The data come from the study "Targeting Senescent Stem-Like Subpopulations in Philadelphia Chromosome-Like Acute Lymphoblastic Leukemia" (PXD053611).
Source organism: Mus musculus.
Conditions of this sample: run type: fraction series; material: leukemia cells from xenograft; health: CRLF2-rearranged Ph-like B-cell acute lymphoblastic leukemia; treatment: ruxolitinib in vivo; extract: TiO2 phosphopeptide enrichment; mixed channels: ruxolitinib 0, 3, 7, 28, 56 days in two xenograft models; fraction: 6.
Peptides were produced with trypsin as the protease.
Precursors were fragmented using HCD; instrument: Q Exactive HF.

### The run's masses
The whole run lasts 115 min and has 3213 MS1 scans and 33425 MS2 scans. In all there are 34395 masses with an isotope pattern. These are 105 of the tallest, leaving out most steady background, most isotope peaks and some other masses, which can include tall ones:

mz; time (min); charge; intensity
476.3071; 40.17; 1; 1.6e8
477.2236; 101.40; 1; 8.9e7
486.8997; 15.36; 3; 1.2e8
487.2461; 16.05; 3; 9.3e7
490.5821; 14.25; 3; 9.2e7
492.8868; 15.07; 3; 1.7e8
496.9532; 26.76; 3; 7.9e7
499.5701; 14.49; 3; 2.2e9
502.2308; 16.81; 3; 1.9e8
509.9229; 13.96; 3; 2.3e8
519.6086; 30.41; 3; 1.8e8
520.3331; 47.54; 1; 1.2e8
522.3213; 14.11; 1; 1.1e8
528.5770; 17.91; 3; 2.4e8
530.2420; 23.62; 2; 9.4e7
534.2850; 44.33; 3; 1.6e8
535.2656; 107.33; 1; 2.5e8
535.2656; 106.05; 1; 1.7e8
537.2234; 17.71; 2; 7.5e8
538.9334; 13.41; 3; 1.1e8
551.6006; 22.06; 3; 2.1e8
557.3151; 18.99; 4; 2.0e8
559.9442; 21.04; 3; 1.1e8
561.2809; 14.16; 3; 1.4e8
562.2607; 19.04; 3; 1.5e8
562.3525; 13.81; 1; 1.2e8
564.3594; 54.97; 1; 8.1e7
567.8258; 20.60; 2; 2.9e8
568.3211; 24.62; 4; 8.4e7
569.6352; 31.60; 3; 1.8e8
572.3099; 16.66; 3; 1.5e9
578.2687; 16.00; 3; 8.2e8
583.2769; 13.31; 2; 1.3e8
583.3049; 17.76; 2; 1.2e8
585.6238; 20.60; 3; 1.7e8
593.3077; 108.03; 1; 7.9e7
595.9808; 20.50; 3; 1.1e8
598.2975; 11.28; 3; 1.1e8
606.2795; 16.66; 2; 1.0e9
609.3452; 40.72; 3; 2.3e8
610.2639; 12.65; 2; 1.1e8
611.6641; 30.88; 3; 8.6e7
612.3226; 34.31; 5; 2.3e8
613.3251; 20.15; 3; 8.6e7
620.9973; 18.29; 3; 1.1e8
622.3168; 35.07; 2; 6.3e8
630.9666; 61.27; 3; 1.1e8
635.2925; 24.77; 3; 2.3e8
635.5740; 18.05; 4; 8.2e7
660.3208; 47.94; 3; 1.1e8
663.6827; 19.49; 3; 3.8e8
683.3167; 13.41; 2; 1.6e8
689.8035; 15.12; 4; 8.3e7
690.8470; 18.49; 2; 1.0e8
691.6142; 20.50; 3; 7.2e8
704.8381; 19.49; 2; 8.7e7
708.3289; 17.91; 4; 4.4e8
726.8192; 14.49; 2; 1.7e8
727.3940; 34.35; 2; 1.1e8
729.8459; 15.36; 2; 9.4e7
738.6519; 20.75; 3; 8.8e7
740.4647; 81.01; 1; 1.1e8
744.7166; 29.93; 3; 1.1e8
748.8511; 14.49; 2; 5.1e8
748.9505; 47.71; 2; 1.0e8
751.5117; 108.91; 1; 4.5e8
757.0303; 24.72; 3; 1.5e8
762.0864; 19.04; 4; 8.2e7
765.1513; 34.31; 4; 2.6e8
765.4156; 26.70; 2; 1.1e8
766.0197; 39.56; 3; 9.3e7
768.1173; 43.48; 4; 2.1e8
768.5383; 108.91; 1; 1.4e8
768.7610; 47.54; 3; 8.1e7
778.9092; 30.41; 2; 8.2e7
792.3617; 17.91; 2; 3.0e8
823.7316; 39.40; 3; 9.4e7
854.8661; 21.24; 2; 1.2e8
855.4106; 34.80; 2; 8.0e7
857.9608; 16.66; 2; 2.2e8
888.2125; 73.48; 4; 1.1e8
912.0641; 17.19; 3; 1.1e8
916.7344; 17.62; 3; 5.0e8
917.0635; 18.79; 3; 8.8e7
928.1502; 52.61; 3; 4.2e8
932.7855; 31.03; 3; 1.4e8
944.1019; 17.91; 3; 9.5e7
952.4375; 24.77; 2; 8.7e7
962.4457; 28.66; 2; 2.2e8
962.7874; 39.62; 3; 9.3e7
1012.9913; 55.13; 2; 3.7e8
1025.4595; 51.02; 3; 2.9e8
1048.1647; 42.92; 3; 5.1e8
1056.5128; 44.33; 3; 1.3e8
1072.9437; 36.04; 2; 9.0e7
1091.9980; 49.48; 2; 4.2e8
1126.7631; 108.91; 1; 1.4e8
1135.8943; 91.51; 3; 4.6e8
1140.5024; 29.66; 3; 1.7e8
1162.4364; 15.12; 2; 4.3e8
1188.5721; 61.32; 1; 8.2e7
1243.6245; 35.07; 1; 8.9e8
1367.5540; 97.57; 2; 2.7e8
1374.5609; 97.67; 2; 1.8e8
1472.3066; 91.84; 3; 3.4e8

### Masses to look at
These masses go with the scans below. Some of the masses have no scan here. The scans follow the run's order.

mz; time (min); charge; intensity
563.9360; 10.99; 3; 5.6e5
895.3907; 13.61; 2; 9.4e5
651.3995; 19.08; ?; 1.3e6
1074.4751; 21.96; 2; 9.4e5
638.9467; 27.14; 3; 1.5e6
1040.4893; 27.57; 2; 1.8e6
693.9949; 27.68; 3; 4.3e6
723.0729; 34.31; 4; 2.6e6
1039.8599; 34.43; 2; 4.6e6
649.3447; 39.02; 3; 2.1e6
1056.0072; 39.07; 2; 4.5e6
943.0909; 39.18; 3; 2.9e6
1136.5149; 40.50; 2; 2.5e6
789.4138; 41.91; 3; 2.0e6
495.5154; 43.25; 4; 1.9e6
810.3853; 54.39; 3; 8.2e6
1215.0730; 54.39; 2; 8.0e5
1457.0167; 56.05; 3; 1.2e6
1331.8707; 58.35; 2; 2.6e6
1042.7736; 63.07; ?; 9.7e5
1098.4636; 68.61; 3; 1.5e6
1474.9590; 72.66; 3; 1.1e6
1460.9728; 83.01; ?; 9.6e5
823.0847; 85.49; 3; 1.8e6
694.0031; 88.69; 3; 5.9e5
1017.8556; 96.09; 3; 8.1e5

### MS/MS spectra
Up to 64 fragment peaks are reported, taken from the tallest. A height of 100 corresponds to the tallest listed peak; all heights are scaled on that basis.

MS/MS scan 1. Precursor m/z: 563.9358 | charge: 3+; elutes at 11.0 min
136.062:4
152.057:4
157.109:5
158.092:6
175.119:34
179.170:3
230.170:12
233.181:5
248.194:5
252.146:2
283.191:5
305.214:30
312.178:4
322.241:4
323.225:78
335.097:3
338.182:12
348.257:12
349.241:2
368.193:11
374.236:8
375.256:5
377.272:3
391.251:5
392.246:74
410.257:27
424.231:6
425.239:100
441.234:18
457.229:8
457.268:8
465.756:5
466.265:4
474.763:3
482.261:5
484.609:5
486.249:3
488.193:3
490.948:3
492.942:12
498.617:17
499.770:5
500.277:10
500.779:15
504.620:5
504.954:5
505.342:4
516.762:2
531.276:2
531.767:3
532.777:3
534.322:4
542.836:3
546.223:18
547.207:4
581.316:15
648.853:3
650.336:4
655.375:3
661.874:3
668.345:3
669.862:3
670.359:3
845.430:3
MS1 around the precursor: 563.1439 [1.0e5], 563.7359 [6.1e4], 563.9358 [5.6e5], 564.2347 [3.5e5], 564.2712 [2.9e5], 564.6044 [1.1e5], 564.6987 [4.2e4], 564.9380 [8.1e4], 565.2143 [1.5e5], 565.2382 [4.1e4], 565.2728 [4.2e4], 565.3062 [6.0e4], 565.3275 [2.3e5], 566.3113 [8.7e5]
Marked peaks: 175.119 [y1] | 312.178 [y2] | 581.316 [y5] | 668.345 [y6] | 157.109 [y1-H2O] | 158.092 [y1-NH3] | 650.336 [y6-H2O] | 531.276 [parent-H3PO4^3+] | 305.214 [tag ion]
Peptide call: (+304.21)-S(+79.97)RS(+79.97)RASPATHR [long shot] / (+304.21)-SRS(+79.97)RAS(+79.97)PATHR [long shot] / (+304.21)-S(+79.97)RSRAS(+79.97)PATHR [long shot]
Too few site-determining ions to place the modification firmly.

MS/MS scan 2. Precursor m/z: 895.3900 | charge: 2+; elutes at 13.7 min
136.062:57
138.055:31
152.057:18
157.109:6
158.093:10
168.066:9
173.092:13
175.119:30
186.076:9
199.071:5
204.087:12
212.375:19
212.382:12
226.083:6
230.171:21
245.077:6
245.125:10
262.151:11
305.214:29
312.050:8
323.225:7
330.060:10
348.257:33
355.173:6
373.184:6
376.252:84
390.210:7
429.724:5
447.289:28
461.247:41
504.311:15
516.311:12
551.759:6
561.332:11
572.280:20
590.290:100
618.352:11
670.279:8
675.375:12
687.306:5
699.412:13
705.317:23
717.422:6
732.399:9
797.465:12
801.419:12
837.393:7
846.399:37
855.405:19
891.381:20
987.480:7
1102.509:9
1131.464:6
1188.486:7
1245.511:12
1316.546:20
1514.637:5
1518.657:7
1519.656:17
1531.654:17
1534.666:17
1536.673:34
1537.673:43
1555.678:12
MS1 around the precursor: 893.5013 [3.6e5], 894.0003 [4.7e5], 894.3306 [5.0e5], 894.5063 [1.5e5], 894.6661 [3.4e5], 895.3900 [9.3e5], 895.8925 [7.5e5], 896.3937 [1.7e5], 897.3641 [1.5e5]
Marked peaks: 175.119 [y1] | 262.151 [y2] | 390.210 [y3] | 461.247 [y4] | 590.290 [y5] | 705.317 [y6] | 891.381 [y8] | 376.252 [b1] | 447.289 [b2] | 504.311 [b3] | 561.332 [b4] | 618.352 [b5] | 675.375 [b6] | 732.399 [b7] | 157.109 [y1-H2O] | 158.093 [y1-NH3] | 245.125 [y2-NH3] | 373.184 [y3-NH3] | 572.280 [y5-H2O] | 687.306 [y6-H2O] | 1131.464 [y12-H3PO4] | 1188.486 [y13-H3PO4] | 1245.511 [y14-H3PO4] | 1316.546 [y15-H3PO4] | 801.419 [b8-H3PO4] | 987.480 [b10-H3PO4] | 1102.509 [b11-H3PO4] | 348.257 [a1] | 846.399 [parent-H3PO4^2+] | 245.077 [ED internal] | 305.214 [tag ion]
Peptide call: (+304.21)-AAGGGGGS(+79.97)GEDEAQSR [near certain]

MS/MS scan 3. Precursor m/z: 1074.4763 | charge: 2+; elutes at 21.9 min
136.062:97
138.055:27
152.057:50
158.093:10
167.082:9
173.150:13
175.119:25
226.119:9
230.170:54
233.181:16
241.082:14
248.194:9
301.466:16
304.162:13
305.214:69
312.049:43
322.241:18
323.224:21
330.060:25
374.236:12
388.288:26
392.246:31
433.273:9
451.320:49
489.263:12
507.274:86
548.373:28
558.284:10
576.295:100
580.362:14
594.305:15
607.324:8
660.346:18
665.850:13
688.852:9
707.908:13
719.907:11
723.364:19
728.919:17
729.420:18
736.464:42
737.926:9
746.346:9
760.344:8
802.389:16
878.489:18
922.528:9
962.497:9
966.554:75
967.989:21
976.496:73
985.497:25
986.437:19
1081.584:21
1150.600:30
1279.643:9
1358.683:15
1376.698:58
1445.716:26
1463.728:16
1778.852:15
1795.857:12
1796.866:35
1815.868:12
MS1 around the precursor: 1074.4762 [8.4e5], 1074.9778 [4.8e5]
Marked peaks: 451.320 [y1] | 580.362 [y2] | 736.464 [y3] | 966.554 [y5] | 1081.584 [y6] | 392.246 [b1] | 507.274 [b2] | 1150.600 [y7-H3PO4] | 1279.643 [y8-H3PO4] | 1376.698 [y9-H3PO4] | 688.852 [y9-H3PO4^2+] | 489.263 [b2-H2O] | 576.295 [b3-H3PO4] | 802.389 [b5-H3PO4] | 305.214 [tag ion]
Peptide call: (+304.21)-SDS(+79.97)PES(+79.97)DTEREK(+304.21) [near certain]

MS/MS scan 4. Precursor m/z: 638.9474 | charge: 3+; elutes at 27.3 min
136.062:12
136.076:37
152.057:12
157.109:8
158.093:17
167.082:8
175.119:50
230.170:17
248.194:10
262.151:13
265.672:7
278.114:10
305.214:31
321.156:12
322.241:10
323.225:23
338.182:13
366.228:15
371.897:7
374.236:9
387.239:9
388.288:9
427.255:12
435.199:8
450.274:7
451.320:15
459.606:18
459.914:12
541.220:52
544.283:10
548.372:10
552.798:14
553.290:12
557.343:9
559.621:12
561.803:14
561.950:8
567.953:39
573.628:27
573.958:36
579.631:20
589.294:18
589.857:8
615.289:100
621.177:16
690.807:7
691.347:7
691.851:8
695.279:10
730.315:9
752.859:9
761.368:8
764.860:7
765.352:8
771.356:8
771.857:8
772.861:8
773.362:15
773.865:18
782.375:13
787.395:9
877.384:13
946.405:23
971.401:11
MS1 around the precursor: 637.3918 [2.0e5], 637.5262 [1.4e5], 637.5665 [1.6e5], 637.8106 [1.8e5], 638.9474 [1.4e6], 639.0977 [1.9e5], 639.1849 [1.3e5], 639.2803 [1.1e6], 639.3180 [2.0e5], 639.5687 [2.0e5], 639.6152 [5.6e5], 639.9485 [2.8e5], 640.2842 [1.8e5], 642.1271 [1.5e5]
Marked peaks: 175.119 [y1] | 338.182 [y2] | 615.289 [y4] | 730.315 [y5] | 877.384 [y6] | 157.109 [y1-H2O] | 158.093 [y1-NH3] | 321.156 [y2-NH3] | 435.199 [y3-NH3] | 946.405 [y7-H3PO4] | 265.672 [b2-H3PO4^2+] | 387.239 [b4-H3PO4^2+] | 136.076 [immonium Y] | 305.214 [tag ion]
Peptide call: (+304.21)-S(+79.97)RSRS(+79.97)FDYNYR [very likely]

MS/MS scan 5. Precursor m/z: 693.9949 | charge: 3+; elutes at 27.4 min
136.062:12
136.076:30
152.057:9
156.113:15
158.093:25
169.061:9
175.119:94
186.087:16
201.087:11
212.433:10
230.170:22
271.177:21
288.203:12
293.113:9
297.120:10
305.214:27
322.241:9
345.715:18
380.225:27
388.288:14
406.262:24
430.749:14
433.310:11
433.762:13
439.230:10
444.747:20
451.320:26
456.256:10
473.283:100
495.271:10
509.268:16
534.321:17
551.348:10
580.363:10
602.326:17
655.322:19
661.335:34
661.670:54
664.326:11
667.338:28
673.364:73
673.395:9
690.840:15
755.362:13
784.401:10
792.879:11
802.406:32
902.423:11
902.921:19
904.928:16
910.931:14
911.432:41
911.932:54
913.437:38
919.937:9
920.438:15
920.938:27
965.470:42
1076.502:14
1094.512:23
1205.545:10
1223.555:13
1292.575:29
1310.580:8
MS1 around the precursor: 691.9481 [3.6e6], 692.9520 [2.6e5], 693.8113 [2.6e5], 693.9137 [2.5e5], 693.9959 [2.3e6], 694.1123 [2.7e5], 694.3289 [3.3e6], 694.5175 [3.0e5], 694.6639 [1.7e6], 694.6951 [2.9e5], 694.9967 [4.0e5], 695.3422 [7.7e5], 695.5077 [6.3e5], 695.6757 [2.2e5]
Marked peaks: 175.119 [y1] | 288.203 [y2] | 473.283 [y4] | 602.326 [y5] | 673.364 [y6] | 802.406 [y7] | 965.470 [y8] | 1094.512 [y9] | 1223.555 [y10] | 406.262 [b1] | 534.321 [b2] | 345.715 [b3^2+] | 158.093 [y1-NH3] | 271.177 [y2-NH3] | 456.256 [y4-NH3] | 784.401 [y7-H2O] | 1076.502 [y9-H2O] | 1205.545 [y10-H2O] | 1292.575 [y11-H3PO4] | 673.395 [b3-NH3] | 380.225 [b4-H3PO4^2+] | 444.747 [b5-H3PO4^2+] | 509.268 [b6-H3PO4^2+] | 655.322 [b8-H3PO4^2+] | 690.840 [b9-H3PO4^2+] | 755.362 [b10-H3PO4^2+] | 661.335 [parent-H3PO4^3+] | 186.087 [GQ internal] | 201.087 [EA internal] | 293.113 [EY internal] | 136.076 [immonium Y] | 305.214 [tag ion] | 661.670 [parent-H3PO4^3+ 13C]
Peptide call: (+304.21)-TQRS(+79.97)EEYEAEGQLR [near certain]

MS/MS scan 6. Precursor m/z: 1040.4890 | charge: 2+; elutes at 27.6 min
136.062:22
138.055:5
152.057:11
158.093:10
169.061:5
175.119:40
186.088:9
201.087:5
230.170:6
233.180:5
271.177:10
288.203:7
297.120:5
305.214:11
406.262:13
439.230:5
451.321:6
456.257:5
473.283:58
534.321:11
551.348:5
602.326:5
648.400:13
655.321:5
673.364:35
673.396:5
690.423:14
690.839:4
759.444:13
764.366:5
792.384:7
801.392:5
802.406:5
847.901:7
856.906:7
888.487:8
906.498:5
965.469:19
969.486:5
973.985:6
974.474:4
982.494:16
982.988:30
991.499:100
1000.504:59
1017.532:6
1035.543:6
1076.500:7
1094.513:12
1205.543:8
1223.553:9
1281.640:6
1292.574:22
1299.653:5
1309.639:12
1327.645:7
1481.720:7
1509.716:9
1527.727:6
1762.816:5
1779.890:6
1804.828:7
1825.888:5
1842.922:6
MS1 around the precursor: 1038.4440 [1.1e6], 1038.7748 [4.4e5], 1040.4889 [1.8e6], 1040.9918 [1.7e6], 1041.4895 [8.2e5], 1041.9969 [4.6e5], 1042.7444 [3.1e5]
Same neutral mass as scan 5, in a different charge state and at about the same time. Recurring here: scan 5's y2, y4, y5, y6, y7, y8, y9 and y10.
Marked peaks: 175.119 [y1] | 288.203 [y2] | 473.283 [y4] | 602.326 [y5] | 673.364 [y6] | 802.406 [y7] | 965.469 [y8] | 1094.513 [y9] | 1223.553 [y10] | 406.262 [b1] | 534.321 [b2] | 690.423 [b3] | 158.093 [y1-NH3] | 271.177 [y2-NH3] | 456.257 [y4-NH3] | 1076.500 [y9-H2O] | 1205.543 [y10-H2O] | 1292.574 [y11-H3PO4] | 673.396 [b3-NH3] | 759.444 [b4-H3PO4] | 888.487 [b5-H3PO4] | 1017.532 [b6-H3PO4] | 1309.639 [b8-H3PO4] | 655.321 [b8-H3PO4^2+] | 690.839 [b9-H3PO4^2+] | 1509.716 [b10-H3PO4] | 847.901 [b12-H3PO4^2+] | 991.499 [parent-H3PO4^2+] | 186.088 [GQ internal] | 201.087 [EA internal] | 305.214 [tag ion]
Peptide call: (+304.21)-TQRS(+79.97)EEYEAEGQLR [near certain]

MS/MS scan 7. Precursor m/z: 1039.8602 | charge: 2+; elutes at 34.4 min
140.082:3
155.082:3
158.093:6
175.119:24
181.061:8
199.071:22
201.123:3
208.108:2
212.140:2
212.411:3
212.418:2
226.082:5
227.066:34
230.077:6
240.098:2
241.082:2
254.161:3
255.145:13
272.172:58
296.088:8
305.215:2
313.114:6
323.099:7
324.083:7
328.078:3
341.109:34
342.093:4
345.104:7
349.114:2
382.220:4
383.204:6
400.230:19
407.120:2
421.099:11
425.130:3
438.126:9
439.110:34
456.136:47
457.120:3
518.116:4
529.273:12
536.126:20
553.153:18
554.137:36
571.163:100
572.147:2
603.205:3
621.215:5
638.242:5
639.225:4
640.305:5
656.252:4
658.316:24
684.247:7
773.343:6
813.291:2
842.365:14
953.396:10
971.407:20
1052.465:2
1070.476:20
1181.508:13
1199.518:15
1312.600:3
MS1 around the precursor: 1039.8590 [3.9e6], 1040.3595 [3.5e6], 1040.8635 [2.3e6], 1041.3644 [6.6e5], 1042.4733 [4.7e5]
Marked peaks: 175.119 [y1] | 272.172 [y2] | 400.230 [y3] | 529.273 [y4] | 658.316 [y5] | 773.343 [y6] | 158.093 [y1-NH3] | 254.161 [y2-H2O] | 255.145 [y2-NH3] | 382.220 [y3-H2O] | 383.204 [y3-NH3] | 640.305 [y5-H2O] | 842.365 [y7-H3PO4] | 971.407 [y8-H3PO4] | 1070.476 [y9-H3PO4] | 1199.518 [y10-H3PO4] | 1312.600 [y11-H3PO4] | 227.066 [b2-H3PO4] | 341.109 [b3-H3PO4] | 456.136 [b4-H3PO4] | 571.163 [b5-H3PO4] | 684.247 [b6-H3PO4] | 813.291 [b7-H3PO4] | 230.077 [DN internal] | 345.104 [DND internal]
Peptide call: (+42.01)-S(+79.97)DNDDIEVES(+79.97)DEEQPR [near certain]

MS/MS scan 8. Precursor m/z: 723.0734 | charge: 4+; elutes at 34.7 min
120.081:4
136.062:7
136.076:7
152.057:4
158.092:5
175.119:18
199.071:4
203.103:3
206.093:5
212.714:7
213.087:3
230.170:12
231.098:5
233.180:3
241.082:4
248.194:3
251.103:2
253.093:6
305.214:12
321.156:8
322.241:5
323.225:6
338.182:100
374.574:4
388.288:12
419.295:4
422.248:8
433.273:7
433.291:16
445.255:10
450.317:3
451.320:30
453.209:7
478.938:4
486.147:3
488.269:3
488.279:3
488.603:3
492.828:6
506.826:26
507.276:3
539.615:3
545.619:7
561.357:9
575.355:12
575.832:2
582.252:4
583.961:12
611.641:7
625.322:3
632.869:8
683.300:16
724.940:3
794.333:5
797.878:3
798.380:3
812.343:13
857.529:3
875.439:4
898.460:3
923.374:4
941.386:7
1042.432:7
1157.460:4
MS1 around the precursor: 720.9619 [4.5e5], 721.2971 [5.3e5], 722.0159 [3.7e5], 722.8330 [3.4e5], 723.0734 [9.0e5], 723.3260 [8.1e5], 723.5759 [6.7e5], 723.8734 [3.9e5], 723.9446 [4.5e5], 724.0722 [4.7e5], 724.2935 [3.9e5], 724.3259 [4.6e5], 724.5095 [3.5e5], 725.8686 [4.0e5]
Marked peaks: 175.119 [y1] | 338.182 [y2] | 453.209 [y3] | 582.252 [y4] | 683.300 [y5] | 812.343 [y6] | 941.386 [y7] | 1042.432 [y8] | 1157.460 [y9] | 433.273 [b1] | 433.291 [b2^2+] | 506.826 [b3^2+] | 575.355 [b4^2+] | 632.869 [b5^2+] | 422.248 [b5^3+] | 158.092 [y1-NH3] | 321.156 [y2-NH3] | 794.333 [y6-H2O] | 923.374 [y7-H2O] | 875.439 [b10-H3PO4^2+] | 203.103 [TE-CO internal] | 213.087 [TE-H2O internal] | 231.098 [TE internal] | 253.093 [HD internal] | 120.081 [immonium F] | 136.076 [immonium Y] | 305.214 [tag ion]
Peptide call: (+304.21)-QK(+304.21)FHDS(+79.97)EGDDTEETEDYR [near certain]

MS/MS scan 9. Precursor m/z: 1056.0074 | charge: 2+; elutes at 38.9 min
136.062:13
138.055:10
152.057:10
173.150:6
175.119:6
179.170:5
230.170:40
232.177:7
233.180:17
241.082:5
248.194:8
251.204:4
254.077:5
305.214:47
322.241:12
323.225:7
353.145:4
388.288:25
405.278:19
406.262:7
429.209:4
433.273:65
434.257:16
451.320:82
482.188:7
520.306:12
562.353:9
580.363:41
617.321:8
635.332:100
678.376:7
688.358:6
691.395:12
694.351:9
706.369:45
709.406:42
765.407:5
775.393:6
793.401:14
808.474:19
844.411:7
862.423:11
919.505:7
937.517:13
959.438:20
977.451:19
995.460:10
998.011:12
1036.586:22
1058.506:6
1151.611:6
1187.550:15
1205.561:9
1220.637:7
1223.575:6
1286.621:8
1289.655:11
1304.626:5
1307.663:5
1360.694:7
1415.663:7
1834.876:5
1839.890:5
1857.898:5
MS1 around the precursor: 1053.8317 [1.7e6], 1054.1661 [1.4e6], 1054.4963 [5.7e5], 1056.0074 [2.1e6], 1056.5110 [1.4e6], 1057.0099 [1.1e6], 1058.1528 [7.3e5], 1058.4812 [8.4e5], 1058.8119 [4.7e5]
Marked peaks: 451.320 [y1] | 580.363 [y2] | 709.406 [y3] | 808.474 [y4] | 937.517 [y5] | 1036.586 [y6] | 1151.611 [y7] | 434.257 [b1] | 562.353 [y2-H2O] | 691.395 [y3-H2O] | 919.505 [y5-H2O] | 1220.637 [y8-H2O] | 1307.663 [y9-H2O] | 617.321 [b3-H3PO4] | 688.358 [b4-H3PO4] | 775.393 [b5-H3PO4] | 862.423 [b6-H3PO4] | 977.451 [b7-H3PO4] | 1205.561 [b9-H3PO4] | 1304.626 [b10-H3PO4] | 406.262 [a1] | 305.214 [tag ion]
Peptide call: (+304.21)-Q(+0.98)S(+79.97)NASSDVEVEEK(+304.21) [toss-up] / (+304.21)-QS(+79.97)N(+0.98)ASSDVEVEEK(+304.21) [toss-up]

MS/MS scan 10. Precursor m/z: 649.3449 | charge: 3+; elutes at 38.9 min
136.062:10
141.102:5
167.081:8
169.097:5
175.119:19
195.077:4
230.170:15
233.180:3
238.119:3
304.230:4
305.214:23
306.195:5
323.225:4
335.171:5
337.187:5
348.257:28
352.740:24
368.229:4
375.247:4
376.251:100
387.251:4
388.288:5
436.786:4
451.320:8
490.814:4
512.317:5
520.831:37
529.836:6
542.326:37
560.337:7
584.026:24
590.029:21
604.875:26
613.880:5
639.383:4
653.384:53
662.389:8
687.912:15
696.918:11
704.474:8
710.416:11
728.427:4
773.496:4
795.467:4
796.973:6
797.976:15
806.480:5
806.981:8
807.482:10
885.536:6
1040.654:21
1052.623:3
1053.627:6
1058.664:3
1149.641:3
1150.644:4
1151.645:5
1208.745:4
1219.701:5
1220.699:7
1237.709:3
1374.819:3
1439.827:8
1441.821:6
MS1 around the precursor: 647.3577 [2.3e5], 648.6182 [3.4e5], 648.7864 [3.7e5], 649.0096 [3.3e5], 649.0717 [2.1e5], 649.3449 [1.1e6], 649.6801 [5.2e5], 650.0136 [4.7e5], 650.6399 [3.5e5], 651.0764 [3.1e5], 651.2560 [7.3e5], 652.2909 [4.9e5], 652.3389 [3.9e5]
Marked peaks: 175.119 [y1] | 704.474 [y3] | 352.740 [y3^2+] | 376.251 [b1] | 773.496 [y4-H3PO4] | 387.251 [y4-H3PO4^2+] | 436.786 [y5-H3PO4^2+] | 1040.654 [y7-H3PO4] | 520.831 [y7-H3PO4^2+] | 1208.745 [y9-H3PO4] | 604.875 [y9-H3PO4^2+] | 542.326 [b3-H3PO4] | 639.383 [b4-H3PO4] | 710.416 [b5-H3PO4] | 807.482 [b6-H3PO4] | 348.257 [a1] | 141.102 [PA-CO internal] | 169.097 [PA internal] | 337.187 [PAPA internal] | 305.214 [tag ion]
Peptide call: (+304.21)-APS(+79.97)PAPAVS(+79.97)PK(+304.21)R [near certain]

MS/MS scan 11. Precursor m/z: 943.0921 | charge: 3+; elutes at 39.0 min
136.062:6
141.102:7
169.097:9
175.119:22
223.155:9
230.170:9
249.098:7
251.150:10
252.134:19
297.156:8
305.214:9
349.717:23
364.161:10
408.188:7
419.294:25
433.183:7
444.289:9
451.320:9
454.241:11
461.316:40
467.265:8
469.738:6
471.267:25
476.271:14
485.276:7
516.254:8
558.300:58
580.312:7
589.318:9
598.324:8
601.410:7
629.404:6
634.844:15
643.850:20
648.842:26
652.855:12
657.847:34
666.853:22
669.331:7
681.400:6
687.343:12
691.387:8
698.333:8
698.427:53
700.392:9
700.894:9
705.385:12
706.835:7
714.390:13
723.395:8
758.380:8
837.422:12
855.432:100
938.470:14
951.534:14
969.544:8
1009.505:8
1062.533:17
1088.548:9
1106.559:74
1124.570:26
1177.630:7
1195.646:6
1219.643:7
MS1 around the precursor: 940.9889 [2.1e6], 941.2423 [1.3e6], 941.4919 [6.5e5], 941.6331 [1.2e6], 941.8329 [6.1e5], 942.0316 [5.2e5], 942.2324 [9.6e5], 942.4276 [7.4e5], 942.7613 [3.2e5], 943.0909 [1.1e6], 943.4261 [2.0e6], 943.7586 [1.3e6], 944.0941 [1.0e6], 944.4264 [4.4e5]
Marked peaks: no assignments
Peptide call: unknown

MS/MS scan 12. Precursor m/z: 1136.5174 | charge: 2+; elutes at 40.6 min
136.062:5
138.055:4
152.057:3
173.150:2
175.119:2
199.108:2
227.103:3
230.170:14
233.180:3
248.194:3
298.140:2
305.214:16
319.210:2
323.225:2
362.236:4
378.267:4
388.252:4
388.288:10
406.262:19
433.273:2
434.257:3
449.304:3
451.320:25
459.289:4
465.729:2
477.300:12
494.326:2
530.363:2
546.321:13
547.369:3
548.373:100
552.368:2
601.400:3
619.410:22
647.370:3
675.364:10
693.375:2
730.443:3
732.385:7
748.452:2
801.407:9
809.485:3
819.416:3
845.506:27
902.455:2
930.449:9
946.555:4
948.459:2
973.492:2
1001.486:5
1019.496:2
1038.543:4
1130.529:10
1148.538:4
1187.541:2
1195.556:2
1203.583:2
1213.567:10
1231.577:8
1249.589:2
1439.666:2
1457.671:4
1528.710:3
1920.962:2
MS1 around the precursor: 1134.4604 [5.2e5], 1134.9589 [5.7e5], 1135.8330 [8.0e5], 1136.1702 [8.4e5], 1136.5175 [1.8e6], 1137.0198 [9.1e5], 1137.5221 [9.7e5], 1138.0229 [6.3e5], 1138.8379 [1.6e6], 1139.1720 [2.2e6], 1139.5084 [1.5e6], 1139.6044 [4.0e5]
Marked peaks: 451.320 [y1] | 548.373 [y2] | 619.410 [y3] | 748.452 [y4] | 845.506 [y5] | 406.262 [b1] | 477.300 [b2] | 530.363 [y2-H2O] | 601.400 [y3-H2O] | 730.443 [y4-H2O] | 459.289 [b2-H2O] | 546.321 [b3-H3PO4] | 675.364 [b4-H3PO4] | 732.385 [b5-H3PO4] | 819.416 [b6-H3PO4] | 948.459 [b7-H3PO4] | 1019.496 [b8-H3PO4] | 1148.538 [b9-H3PO4] | 378.267 [a1] | 449.304 [a2] | 199.108 [PE-CO internal] | 227.103 [PE internal] | 298.140 [PEA internal] | 305.214 [tag ion]
Peptide call: (+304.21)-TAS(+79.97)EGSEAET(+79.97)PEAPK(+304.21) [likely] / (+304.21)-TASEGS(+79.97)EAET(+79.97)PEAPK(+304.21) [long shot]
Too few site-determining ions to place the modification firmly.

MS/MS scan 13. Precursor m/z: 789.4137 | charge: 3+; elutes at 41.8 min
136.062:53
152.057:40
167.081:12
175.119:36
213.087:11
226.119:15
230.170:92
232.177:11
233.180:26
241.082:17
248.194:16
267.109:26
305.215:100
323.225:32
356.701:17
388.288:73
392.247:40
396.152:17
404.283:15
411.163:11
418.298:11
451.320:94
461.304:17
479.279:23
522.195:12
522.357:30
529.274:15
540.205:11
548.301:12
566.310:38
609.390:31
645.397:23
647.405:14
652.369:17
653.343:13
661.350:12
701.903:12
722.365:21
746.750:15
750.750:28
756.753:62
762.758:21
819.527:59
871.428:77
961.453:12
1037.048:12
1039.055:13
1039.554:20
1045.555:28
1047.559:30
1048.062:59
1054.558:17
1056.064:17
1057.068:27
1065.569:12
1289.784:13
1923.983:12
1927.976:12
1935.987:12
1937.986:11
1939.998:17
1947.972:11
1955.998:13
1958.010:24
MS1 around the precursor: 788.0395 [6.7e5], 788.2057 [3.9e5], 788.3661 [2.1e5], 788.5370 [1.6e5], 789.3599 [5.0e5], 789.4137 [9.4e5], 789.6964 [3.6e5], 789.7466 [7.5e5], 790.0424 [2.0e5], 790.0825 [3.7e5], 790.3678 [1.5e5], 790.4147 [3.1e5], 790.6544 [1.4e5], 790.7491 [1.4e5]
Marked peaks: 451.320 [y1] | 522.357 [y2] | 609.390 [y3] | 819.527 [y5] | 1289.784 [y9] | 645.397 [y9^2+] | 392.247 [b1] | 479.279 [b2] | 566.310 [b3] | 653.343 [b4] | 548.301 [b3-H2O] | 722.365 [b5-H3PO4] | 756.753 [parent-H3PO4^3+] | 305.215 [tag ion]
Peptide call: (+304.21)-SSSSS(+79.97)QESLNRPLSAK(+304.21) [very likely]

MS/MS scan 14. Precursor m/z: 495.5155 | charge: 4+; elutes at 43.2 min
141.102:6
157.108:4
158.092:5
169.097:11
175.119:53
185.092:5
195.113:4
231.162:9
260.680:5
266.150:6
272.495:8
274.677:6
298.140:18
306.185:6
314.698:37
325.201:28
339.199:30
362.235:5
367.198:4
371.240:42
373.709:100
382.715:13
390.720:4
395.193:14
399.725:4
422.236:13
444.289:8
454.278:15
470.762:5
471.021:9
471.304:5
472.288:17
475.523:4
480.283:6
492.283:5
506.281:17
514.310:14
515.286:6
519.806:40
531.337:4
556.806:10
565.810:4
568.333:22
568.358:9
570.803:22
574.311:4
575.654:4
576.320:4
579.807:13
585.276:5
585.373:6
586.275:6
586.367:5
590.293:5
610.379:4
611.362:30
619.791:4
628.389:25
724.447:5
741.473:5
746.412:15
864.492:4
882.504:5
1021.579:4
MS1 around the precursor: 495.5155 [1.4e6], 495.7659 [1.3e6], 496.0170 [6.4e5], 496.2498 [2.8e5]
Marked peaks: 175.119 [y1] | 531.337 [y4] | 628.389 [y5] | 314.698 [y5^2+] | 741.473 [y6] | 371.240 [y6^2+] | 519.806 [y9^2+] | 568.333 [y10^2+] | 231.162 [b1^2+] | 274.677 [b2^2+] | 339.199 [b3^2+] | 619.791 [b8^2+] | 157.108 [y1-H2O] | 158.092 [y1-NH3] | 514.310 [y4-NH3] | 610.379 [y5-H2O] | 611.362 [y5-NH3] | 306.185 [y5-NH3^2+] | 724.447 [y6-NH3] | 362.235 [y6-H2O^2+] | 1021.579 [y9-NH3] | 746.412 [b4-H3PO4] | 373.709 [b4-H3PO4^2+] | 422.236 [b5-H3PO4^2+] | 470.762 [b6-H3PO4^2+] | 506.281 [b7-H3PO4^2+] | 570.803 [b8-H3PO4^2+] | 471.021 [parent-H3PO4^4+] | 141.102 [PA-CO internal] | 169.097 [PA internal] | 185.092 [PS internal] | 195.113 [PP internal] | 266.150 [PPA internal] | 298.140 [PAE internal] | 395.193 [PPAE internal] | 454.278 [PSLR internal]
Peptide call: (+304.21)-RSES(+79.97)PPAELPSLRR [near certain]

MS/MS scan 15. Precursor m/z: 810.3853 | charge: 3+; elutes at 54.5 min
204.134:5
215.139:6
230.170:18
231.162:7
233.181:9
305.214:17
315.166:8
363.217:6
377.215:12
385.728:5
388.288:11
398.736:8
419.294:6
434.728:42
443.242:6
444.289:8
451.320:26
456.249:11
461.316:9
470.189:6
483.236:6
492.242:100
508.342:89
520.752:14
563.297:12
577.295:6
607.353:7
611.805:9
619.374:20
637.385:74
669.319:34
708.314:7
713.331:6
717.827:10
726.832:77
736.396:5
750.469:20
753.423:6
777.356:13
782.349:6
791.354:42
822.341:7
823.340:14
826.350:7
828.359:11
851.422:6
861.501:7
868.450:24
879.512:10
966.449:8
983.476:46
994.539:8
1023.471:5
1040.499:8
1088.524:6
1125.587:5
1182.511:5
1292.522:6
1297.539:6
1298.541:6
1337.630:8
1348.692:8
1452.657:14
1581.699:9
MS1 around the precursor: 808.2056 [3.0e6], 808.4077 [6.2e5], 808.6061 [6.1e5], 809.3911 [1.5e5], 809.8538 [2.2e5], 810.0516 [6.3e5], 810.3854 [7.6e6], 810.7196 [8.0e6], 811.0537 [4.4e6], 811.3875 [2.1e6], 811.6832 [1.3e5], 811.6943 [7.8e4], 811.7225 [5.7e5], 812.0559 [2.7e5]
Marked peaks: 451.320 [y1] | 508.342 [y2] | 637.385 [y3] | 750.469 [y4] | 879.512 [y5] | 994.539 [y6] | 461.316 [b1] | 231.162 [b1^2+] | 753.423 [b3] | 377.215 [b3^2+] | 868.450 [b4] | 434.728 [b4^2+] | 983.476 [b5] | 492.242 [b5^2+] | 1040.499 [b6] | 520.752 [b6^2+] | 577.295 [b7^2+] | 619.374 [y3-H2O] | 861.501 [y5-H2O] | 1348.692 [y10-H3PO4] | 607.353 [b2-NH3] | 736.396 [b3-NH3] | 851.422 [b4-NH3] | 966.449 [b5-NH3] | 483.236 [b5-H2O^2+] | 1023.471 [b6-NH3] | 611.805 [b8-H3PO4^2+] | 1337.630 [b9-H3PO4] | 669.319 [b9-H3PO4^2+] | 1452.657 [b10-H3PO4] | 726.832 [b10-H3PO4^2+] | 1581.699 [b11-H3PO4] | 791.354 [b11-H3PO4^2+] | 305.214 [tag ion]
Peptide call: (+304.21)-RYEDDGIS(+79.97)DDEIEGK(+304.21) [near certain]

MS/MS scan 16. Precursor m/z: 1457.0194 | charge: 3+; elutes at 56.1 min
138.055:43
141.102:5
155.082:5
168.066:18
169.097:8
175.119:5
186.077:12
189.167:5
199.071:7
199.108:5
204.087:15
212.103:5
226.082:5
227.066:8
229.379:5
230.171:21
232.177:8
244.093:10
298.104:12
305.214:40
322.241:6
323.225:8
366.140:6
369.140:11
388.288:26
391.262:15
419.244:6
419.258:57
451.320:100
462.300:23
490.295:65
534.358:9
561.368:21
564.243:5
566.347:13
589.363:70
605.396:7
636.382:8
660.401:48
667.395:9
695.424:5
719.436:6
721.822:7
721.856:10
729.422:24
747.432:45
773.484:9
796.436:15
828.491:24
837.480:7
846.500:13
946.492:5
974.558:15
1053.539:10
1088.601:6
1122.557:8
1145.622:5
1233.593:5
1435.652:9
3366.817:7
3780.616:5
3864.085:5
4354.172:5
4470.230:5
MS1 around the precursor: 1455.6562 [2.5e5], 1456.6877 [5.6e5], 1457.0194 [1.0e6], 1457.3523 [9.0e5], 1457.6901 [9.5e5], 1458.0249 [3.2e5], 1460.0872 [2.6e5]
Marked peaks: 451.320 [y1] | 566.347 [y2] | 667.395 [y3] | 796.436 [y4] | 1053.539 [y7] | 419.258 [b1] | 490.295 [b2] | 589.363 [b3] | 660.401 [b4] | 747.432 [b5] | 846.500 [b6] | 974.558 [b7] | 1088.601 [b8] | 1145.622 [b9] | 1122.557 [y8-H3PO4] | 729.422 [b5-H2O] | 828.491 [b6-H2O] | 391.262 [a1] | 462.300 [a2] | 561.368 [a3] | 719.436 [a5] | 155.082 [GP internal] | 212.103 [GPG internal] | 305.214 [tag ion]
Peptide call: (+304.21)-NAVASVQNGPGGGTS(+79.97)SSSIGNASK(+304.21)SDES(+79.97)GAEETDK(+304.21) as its M+1 isotope [long shot] / (+304.21)-NAVASVQNGPGGGTSSSSIGNASK(+304.21)S(+79.97)DES(+79.97)GAEETDK(+304.21) as its M+1 isotope [long shot] / (+304.21)-NAVASVQNGPGGGTSSSSIGNAS(+79.97)K(+304.21)SDES(+79.97)GAEETDK(+304.21) as its M+1 isotope [long shot] / (+304.21)-NAVASVQNGPGGGTSS(+79.97)SSIGNASK(+304.21)SDES(+79.97)GAEETDK(+304.21) as its M+1 isotope [long shot]
Too few site-determining ions to place the modification firmly.

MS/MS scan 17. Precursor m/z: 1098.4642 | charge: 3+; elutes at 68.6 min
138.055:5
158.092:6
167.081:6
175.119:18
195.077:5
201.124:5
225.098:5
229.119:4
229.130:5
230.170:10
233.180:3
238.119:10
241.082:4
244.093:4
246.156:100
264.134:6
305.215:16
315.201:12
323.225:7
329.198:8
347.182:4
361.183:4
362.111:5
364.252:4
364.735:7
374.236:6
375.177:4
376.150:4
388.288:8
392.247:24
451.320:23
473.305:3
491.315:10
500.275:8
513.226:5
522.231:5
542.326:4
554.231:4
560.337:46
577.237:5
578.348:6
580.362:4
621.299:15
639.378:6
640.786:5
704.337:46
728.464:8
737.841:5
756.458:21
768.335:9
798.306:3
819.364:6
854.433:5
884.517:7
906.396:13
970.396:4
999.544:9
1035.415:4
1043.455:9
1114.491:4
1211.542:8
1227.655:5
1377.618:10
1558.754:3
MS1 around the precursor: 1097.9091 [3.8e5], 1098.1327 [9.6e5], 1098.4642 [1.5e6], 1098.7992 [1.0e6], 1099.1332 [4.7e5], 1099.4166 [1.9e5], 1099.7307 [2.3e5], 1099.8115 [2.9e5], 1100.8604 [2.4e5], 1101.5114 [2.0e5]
Marked peaks: 175.119 [y1] | 246.156 [y2] | 361.183 [y3] | 621.299 [y5] | 768.335 [y6] | 970.396 [y8] | 554.231 [y9^2+] | 392.247 [b1] | 491.315 [b2] | 854.433 [b5] | 158.092 [y1-NH3] | 229.130 [y2-NH3] | 704.337 [y6-CH4SO] | 819.364 [y7-CH4SO] | 906.396 [y8-CH4SO] | 1043.455 [y9-CH4SO] | 522.231 [y9-CH4SO^2+] | 1114.491 [y10-CH4SO] | 1211.542 [y11-CH4SO] | 473.305 [b2-H2O] | 560.337 [b3-H3PO4] | 756.458 [b5-H3PO4] | 884.517 [b6-H3PO4] | 999.544 [b7-H3PO4] | 1227.655 [b9-H3PO4] | 1558.754 [b12-H3PO4] | 364.252 [a1] | 201.124 [DL-CO internal] | 225.098 [HS internal] | 229.119 [DL internal] | 244.093 [QD internal] | 362.111 [PPS(+79.97) internal] | 376.150 [PYD internal] | 305.215 [tag ion]
Peptide call: (+304.21)-SVS(+79.97)PVQDLDDDTPPS(+79.97)PAHSDM(+15.99)PYDAR as its M+1 isotope [very likely] / (+304.21)-SVS(+79.97)PVQDLDDDT(+79.97)PPSPAHSDM(+15.99)PYDAR as its M+1 isotope [long shot]
Too few site-determining ions to place the modification firmly.

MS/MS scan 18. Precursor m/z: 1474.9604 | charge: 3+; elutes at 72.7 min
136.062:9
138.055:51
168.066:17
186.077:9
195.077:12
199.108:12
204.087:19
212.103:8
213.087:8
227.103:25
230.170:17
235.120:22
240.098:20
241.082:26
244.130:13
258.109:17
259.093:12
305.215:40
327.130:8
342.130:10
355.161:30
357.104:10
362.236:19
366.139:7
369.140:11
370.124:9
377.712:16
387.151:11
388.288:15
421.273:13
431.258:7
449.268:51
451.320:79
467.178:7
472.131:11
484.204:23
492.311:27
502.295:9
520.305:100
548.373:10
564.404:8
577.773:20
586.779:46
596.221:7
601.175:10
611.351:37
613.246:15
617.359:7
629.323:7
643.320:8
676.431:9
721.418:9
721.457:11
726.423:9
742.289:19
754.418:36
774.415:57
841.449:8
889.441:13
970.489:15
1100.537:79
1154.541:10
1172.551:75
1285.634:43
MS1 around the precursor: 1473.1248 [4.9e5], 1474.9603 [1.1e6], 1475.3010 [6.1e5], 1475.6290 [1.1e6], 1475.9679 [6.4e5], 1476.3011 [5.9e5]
Marked peaks: 451.320 [y1] | 611.351 [y2] | 774.415 [y3] | 889.441 [y4] | 1100.537 [y6] | 362.236 [b1] | 449.268 [b2] | 520.305 [b3] | 617.359 [b4] | 754.418 [b5] | 377.712 [b5^2+] | 841.449 [b6] | 970.489 [b7] | 1172.551 [b9] | 586.779 [b9^2+] | 1285.634 [b10] | 643.320 [b10^2+] | 431.258 [b2-H2O] | 502.295 [b3-H2O] | 1154.541 [b9-H2O] | 577.773 [b9-H2O^2+] | 421.273 [a2] | 492.311 [a3] | 726.423 [a5] | 199.108 [PE-CO internal] | 212.103 [PN internal] | 213.087 [DP internal] | 227.103 [PE internal] | 235.120 [PH internal] | 240.098 [EQ-H2O internal] | 241.082 [EE-H2O internal] | 258.109 [EQ internal] | 259.093 [EE internal] | 327.130 [DPN internal] | 342.130 [EDP internal] | 355.161 [PEQ internal] | 369.140 [EQE-H2O internal] | 387.151 [EQE internal] | 484.204 [PEQE internal] | 613.246 [PEQEE internal] | 742.289 [PEQEEE internal] | 305.215 [tag ion]
Peptide call: (+304.21)-GSAPHSESDIPEQEEEILGS(+79.97)DDDEQEDPNDYC(+57.02)K(+304.21) [very likely]

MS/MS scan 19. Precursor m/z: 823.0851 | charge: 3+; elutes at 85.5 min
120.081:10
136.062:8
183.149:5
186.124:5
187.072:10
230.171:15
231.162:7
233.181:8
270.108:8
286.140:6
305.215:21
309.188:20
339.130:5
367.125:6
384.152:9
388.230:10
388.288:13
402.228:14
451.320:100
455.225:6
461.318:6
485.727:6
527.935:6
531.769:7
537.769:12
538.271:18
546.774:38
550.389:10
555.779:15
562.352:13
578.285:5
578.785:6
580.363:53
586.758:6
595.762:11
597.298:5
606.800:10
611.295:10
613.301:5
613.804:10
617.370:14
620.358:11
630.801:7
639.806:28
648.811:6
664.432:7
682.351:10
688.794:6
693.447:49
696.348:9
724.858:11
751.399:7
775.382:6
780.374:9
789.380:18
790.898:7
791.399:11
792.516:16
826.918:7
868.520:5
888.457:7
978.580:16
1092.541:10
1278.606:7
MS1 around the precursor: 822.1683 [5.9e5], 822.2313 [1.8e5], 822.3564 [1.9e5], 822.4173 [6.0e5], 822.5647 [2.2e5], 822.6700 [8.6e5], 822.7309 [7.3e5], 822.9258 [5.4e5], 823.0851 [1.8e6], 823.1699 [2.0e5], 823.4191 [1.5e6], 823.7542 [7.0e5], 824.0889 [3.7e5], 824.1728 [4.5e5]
Marked peaks: 451.320 [y1] | 580.363 [y2] | 693.447 [y3] | 792.516 [y4] | 978.580 [y6] | 461.318 [b1] | 231.162 [b1^2+] | 595.762 [b7^2+] | 688.794 [b9^2+] | 562.352 [y2-H2O] | 617.370 [b3-H3PO4] | 309.188 [b3-H3PO4^2+] | 402.228 [b4-H3PO4^2+] | 485.727 [b5-H2O^2+] | 1092.541 [b7-H3PO4] | 546.774 [b7-H3PO4^2+] | 586.758 [b7-H2O^2+] | 611.295 [b8-H3PO4^2+] | 1278.606 [b9-H3PO4] | 639.806 [b9-H3PO4^2+] | 696.348 [b10-H3PO4^2+] | 724.858 [b11-H3PO4^2+] | 789.380 [b12-H3PO4^2+] | 187.072 [EG internal] | 286.140 [GEV internal] | 305.215 [tag ion]
Peptide call: (+304.21)-RSS(+79.97)WSSDEGIGEVLEK(+304.21) [likely] / (+304.21)-RS(+79.97)SWSSDEGIGEVLEK(+304.21) [long shot]
Too few site-determining ions to place the modification firmly.

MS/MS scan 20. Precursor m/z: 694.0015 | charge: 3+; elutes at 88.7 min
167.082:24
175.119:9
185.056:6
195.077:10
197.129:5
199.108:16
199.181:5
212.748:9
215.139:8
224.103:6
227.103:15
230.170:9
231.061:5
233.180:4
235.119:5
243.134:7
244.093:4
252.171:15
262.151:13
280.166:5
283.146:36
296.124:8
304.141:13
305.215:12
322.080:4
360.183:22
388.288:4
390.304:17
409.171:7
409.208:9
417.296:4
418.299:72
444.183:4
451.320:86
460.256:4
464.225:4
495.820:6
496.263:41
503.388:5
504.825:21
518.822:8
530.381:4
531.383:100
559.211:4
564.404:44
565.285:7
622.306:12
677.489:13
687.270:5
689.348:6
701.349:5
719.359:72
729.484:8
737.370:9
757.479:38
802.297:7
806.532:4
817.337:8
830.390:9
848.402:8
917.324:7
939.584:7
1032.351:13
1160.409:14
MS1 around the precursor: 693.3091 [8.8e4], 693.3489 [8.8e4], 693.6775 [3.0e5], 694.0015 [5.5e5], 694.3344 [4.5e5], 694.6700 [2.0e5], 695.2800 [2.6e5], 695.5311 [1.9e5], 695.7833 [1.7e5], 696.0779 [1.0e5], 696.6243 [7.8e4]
Marked peaks: 175.119 [y1] | 262.151 [y2] | 496.263 [y4] | 817.337 [y7] | 409.171 [y7^2+] | 418.299 [b1] | 531.383 [b2] | 757.479 [b4] | 565.285 [y5-H3PO4] | 283.146 [y5-H3PO4^2+] | 622.306 [y6-H3PO4] | 719.359 [y7-H3PO4] | 360.183 [y7-H3PO4^2+] | 848.402 [y8-H3PO4] | 939.584 [b6-H3PO4] | 390.304 [a1] | 503.388 [a2] | 729.484 [a4] | 199.108 [PE-CO internal] | 215.139 [EL-CO internal] | 227.103 [PE internal] | 235.119 [PH internal] | 243.134 [EL internal] | 322.080 [PGS(+79.97) internal] | 305.215 [tag ion]
Peptide call: (+304.21)-LLPELS(+79.97)PEPGS(+79.97)PHSR [near certain]

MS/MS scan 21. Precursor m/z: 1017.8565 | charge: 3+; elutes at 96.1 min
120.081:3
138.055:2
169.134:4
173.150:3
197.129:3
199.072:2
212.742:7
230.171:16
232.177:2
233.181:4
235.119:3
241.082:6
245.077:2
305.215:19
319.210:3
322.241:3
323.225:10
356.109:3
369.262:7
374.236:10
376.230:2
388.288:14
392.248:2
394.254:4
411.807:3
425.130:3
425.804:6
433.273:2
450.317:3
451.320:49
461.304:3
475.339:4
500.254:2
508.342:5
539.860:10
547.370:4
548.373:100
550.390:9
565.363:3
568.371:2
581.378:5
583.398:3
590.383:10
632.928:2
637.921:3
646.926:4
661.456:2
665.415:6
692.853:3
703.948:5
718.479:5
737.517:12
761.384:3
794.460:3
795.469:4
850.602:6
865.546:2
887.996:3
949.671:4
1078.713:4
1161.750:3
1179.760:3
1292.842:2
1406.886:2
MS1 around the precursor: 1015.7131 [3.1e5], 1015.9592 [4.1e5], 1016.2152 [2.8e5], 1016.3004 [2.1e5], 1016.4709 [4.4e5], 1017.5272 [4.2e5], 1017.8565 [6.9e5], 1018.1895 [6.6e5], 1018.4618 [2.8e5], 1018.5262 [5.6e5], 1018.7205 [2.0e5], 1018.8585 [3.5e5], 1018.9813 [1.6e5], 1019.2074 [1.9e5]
Marked peaks: 451.320 [y1] | 548.373 [y2] | 661.456 [y3] | 718.479 [y4] | 865.546 [y5] | 433.273 [y5^2+] | 737.517 [b1] | 369.262 [b1^2+] | 850.602 [b2] | 425.804 [b2^2+] | 949.671 [b3] | 475.339 [b3^2+] | 1078.713 [b4] | 539.860 [b4^2+] | 1179.760 [b5] | 590.383 [b5^2+] | 1292.842 [b6] | 646.926 [b6^2+] | 1406.886 [b7] | 703.948 [b7^2+] | 1161.750 [b5-H2O] | 581.378 [b5-H2O^2+] | 637.921 [b6-H2O^2+] | 120.081 [immonium F] | 305.215 [tag ion]
Peptide call: (+304.21)-K(+304.21)IVETINSDS(+79.97)DS(+79.97)EFGIPK(+304.21) [toss-up] / (+304.21)-K(+304.21)IVETINS(+79.97)DS(+79.97)DSEFGIPK(+304.21) [long shot] / (+304.21)-K(+304.21)IVETINS(+79.97)DSDS(+79.97)EFGIPK(+304.21) [long shot]
Too few site-determining ions to place the modification firmly.

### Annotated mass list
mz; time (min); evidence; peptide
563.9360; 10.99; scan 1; (+304.21)-S(+79.97)RS(+79.97)RASPATHR (site uncertain)
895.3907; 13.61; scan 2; (+304.21)-AAGGGGGS(+79.97)GEDEAQSR
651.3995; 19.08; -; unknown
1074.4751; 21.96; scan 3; (+304.21)-SDS(+79.97)PES(+79.97)DTEREK(+304.21)
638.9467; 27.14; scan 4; (+304.21)-S(+79.97)RSRS(+79.97)FDYNYR
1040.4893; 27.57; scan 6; (+304.21)-TQRS(+79.97)EEYEAEGQLR
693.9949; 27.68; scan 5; (+304.21)-TQRS(+79.97)EEYEAEGQLR
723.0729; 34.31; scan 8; (+304.21)-QK(+304.21)FHDS(+79.97)EGDDTEETEDYR
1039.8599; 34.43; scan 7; (+42.01)-S(+79.97)DNDDIEVES(+79.97)DEEQPR
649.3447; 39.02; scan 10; (+304.21)-APS(+79.97)PAPAVS(+79.97)PK(+304.21)R
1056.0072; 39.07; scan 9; (+304.21)-Q(+0.98)S(+79.97)NASSDVEVEEK(+304.21) (uncertain)
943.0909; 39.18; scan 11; unknown
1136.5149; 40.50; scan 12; (+304.21)-TAS(+79.97)EGSEAET(+79.97)PEAPK(+304.21) (site uncertain)
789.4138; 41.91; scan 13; (+304.21)-SSSSS(+79.97)QESLNRPLSAK(+304.21)
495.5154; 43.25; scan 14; (+304.21)-RSES(+79.97)PPAELPSLRR
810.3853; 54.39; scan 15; (+304.21)-RYEDDGIS(+79.97)DDEIEGK(+304.21)
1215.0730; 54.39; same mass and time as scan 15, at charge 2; (+304.21)-RYEDDGIS(+79.97)DDEIEGK(+304.21)
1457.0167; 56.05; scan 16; (+304.21)-NAVASVQNGPGGGTS(+79.97)SSSIGNASK(+304.21)SDES(+79.97)GAEETDK(+304.21) as its M+1 isotope (only a guess)
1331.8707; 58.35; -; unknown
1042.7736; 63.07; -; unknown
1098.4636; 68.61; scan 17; (+304.21)-SVS(+79.97)PVQDLDDDTPPS(+79.97)PAHSDM(+15.99)PYDAR as its M+1 isotope (site uncertain)
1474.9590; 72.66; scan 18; (+304.21)-GSAPHSESDIPEQEEEILGS(+79.97)DDDEQEDPNDYC(+57.02)K(+304.21)
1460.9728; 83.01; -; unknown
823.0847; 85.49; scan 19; (+304.21)-RSS(+79.97)WSSDEGIGEVLEK(+304.21) (site uncertain)
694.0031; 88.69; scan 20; (+304.21)-LLPELS(+79.97)PEPGS(+79.97)PHSR
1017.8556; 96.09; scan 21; (+304.21)-K(+304.21)IVETINSDS(+79.97)DS(+79.97)EFGIPK(+304.21) (site uncertain)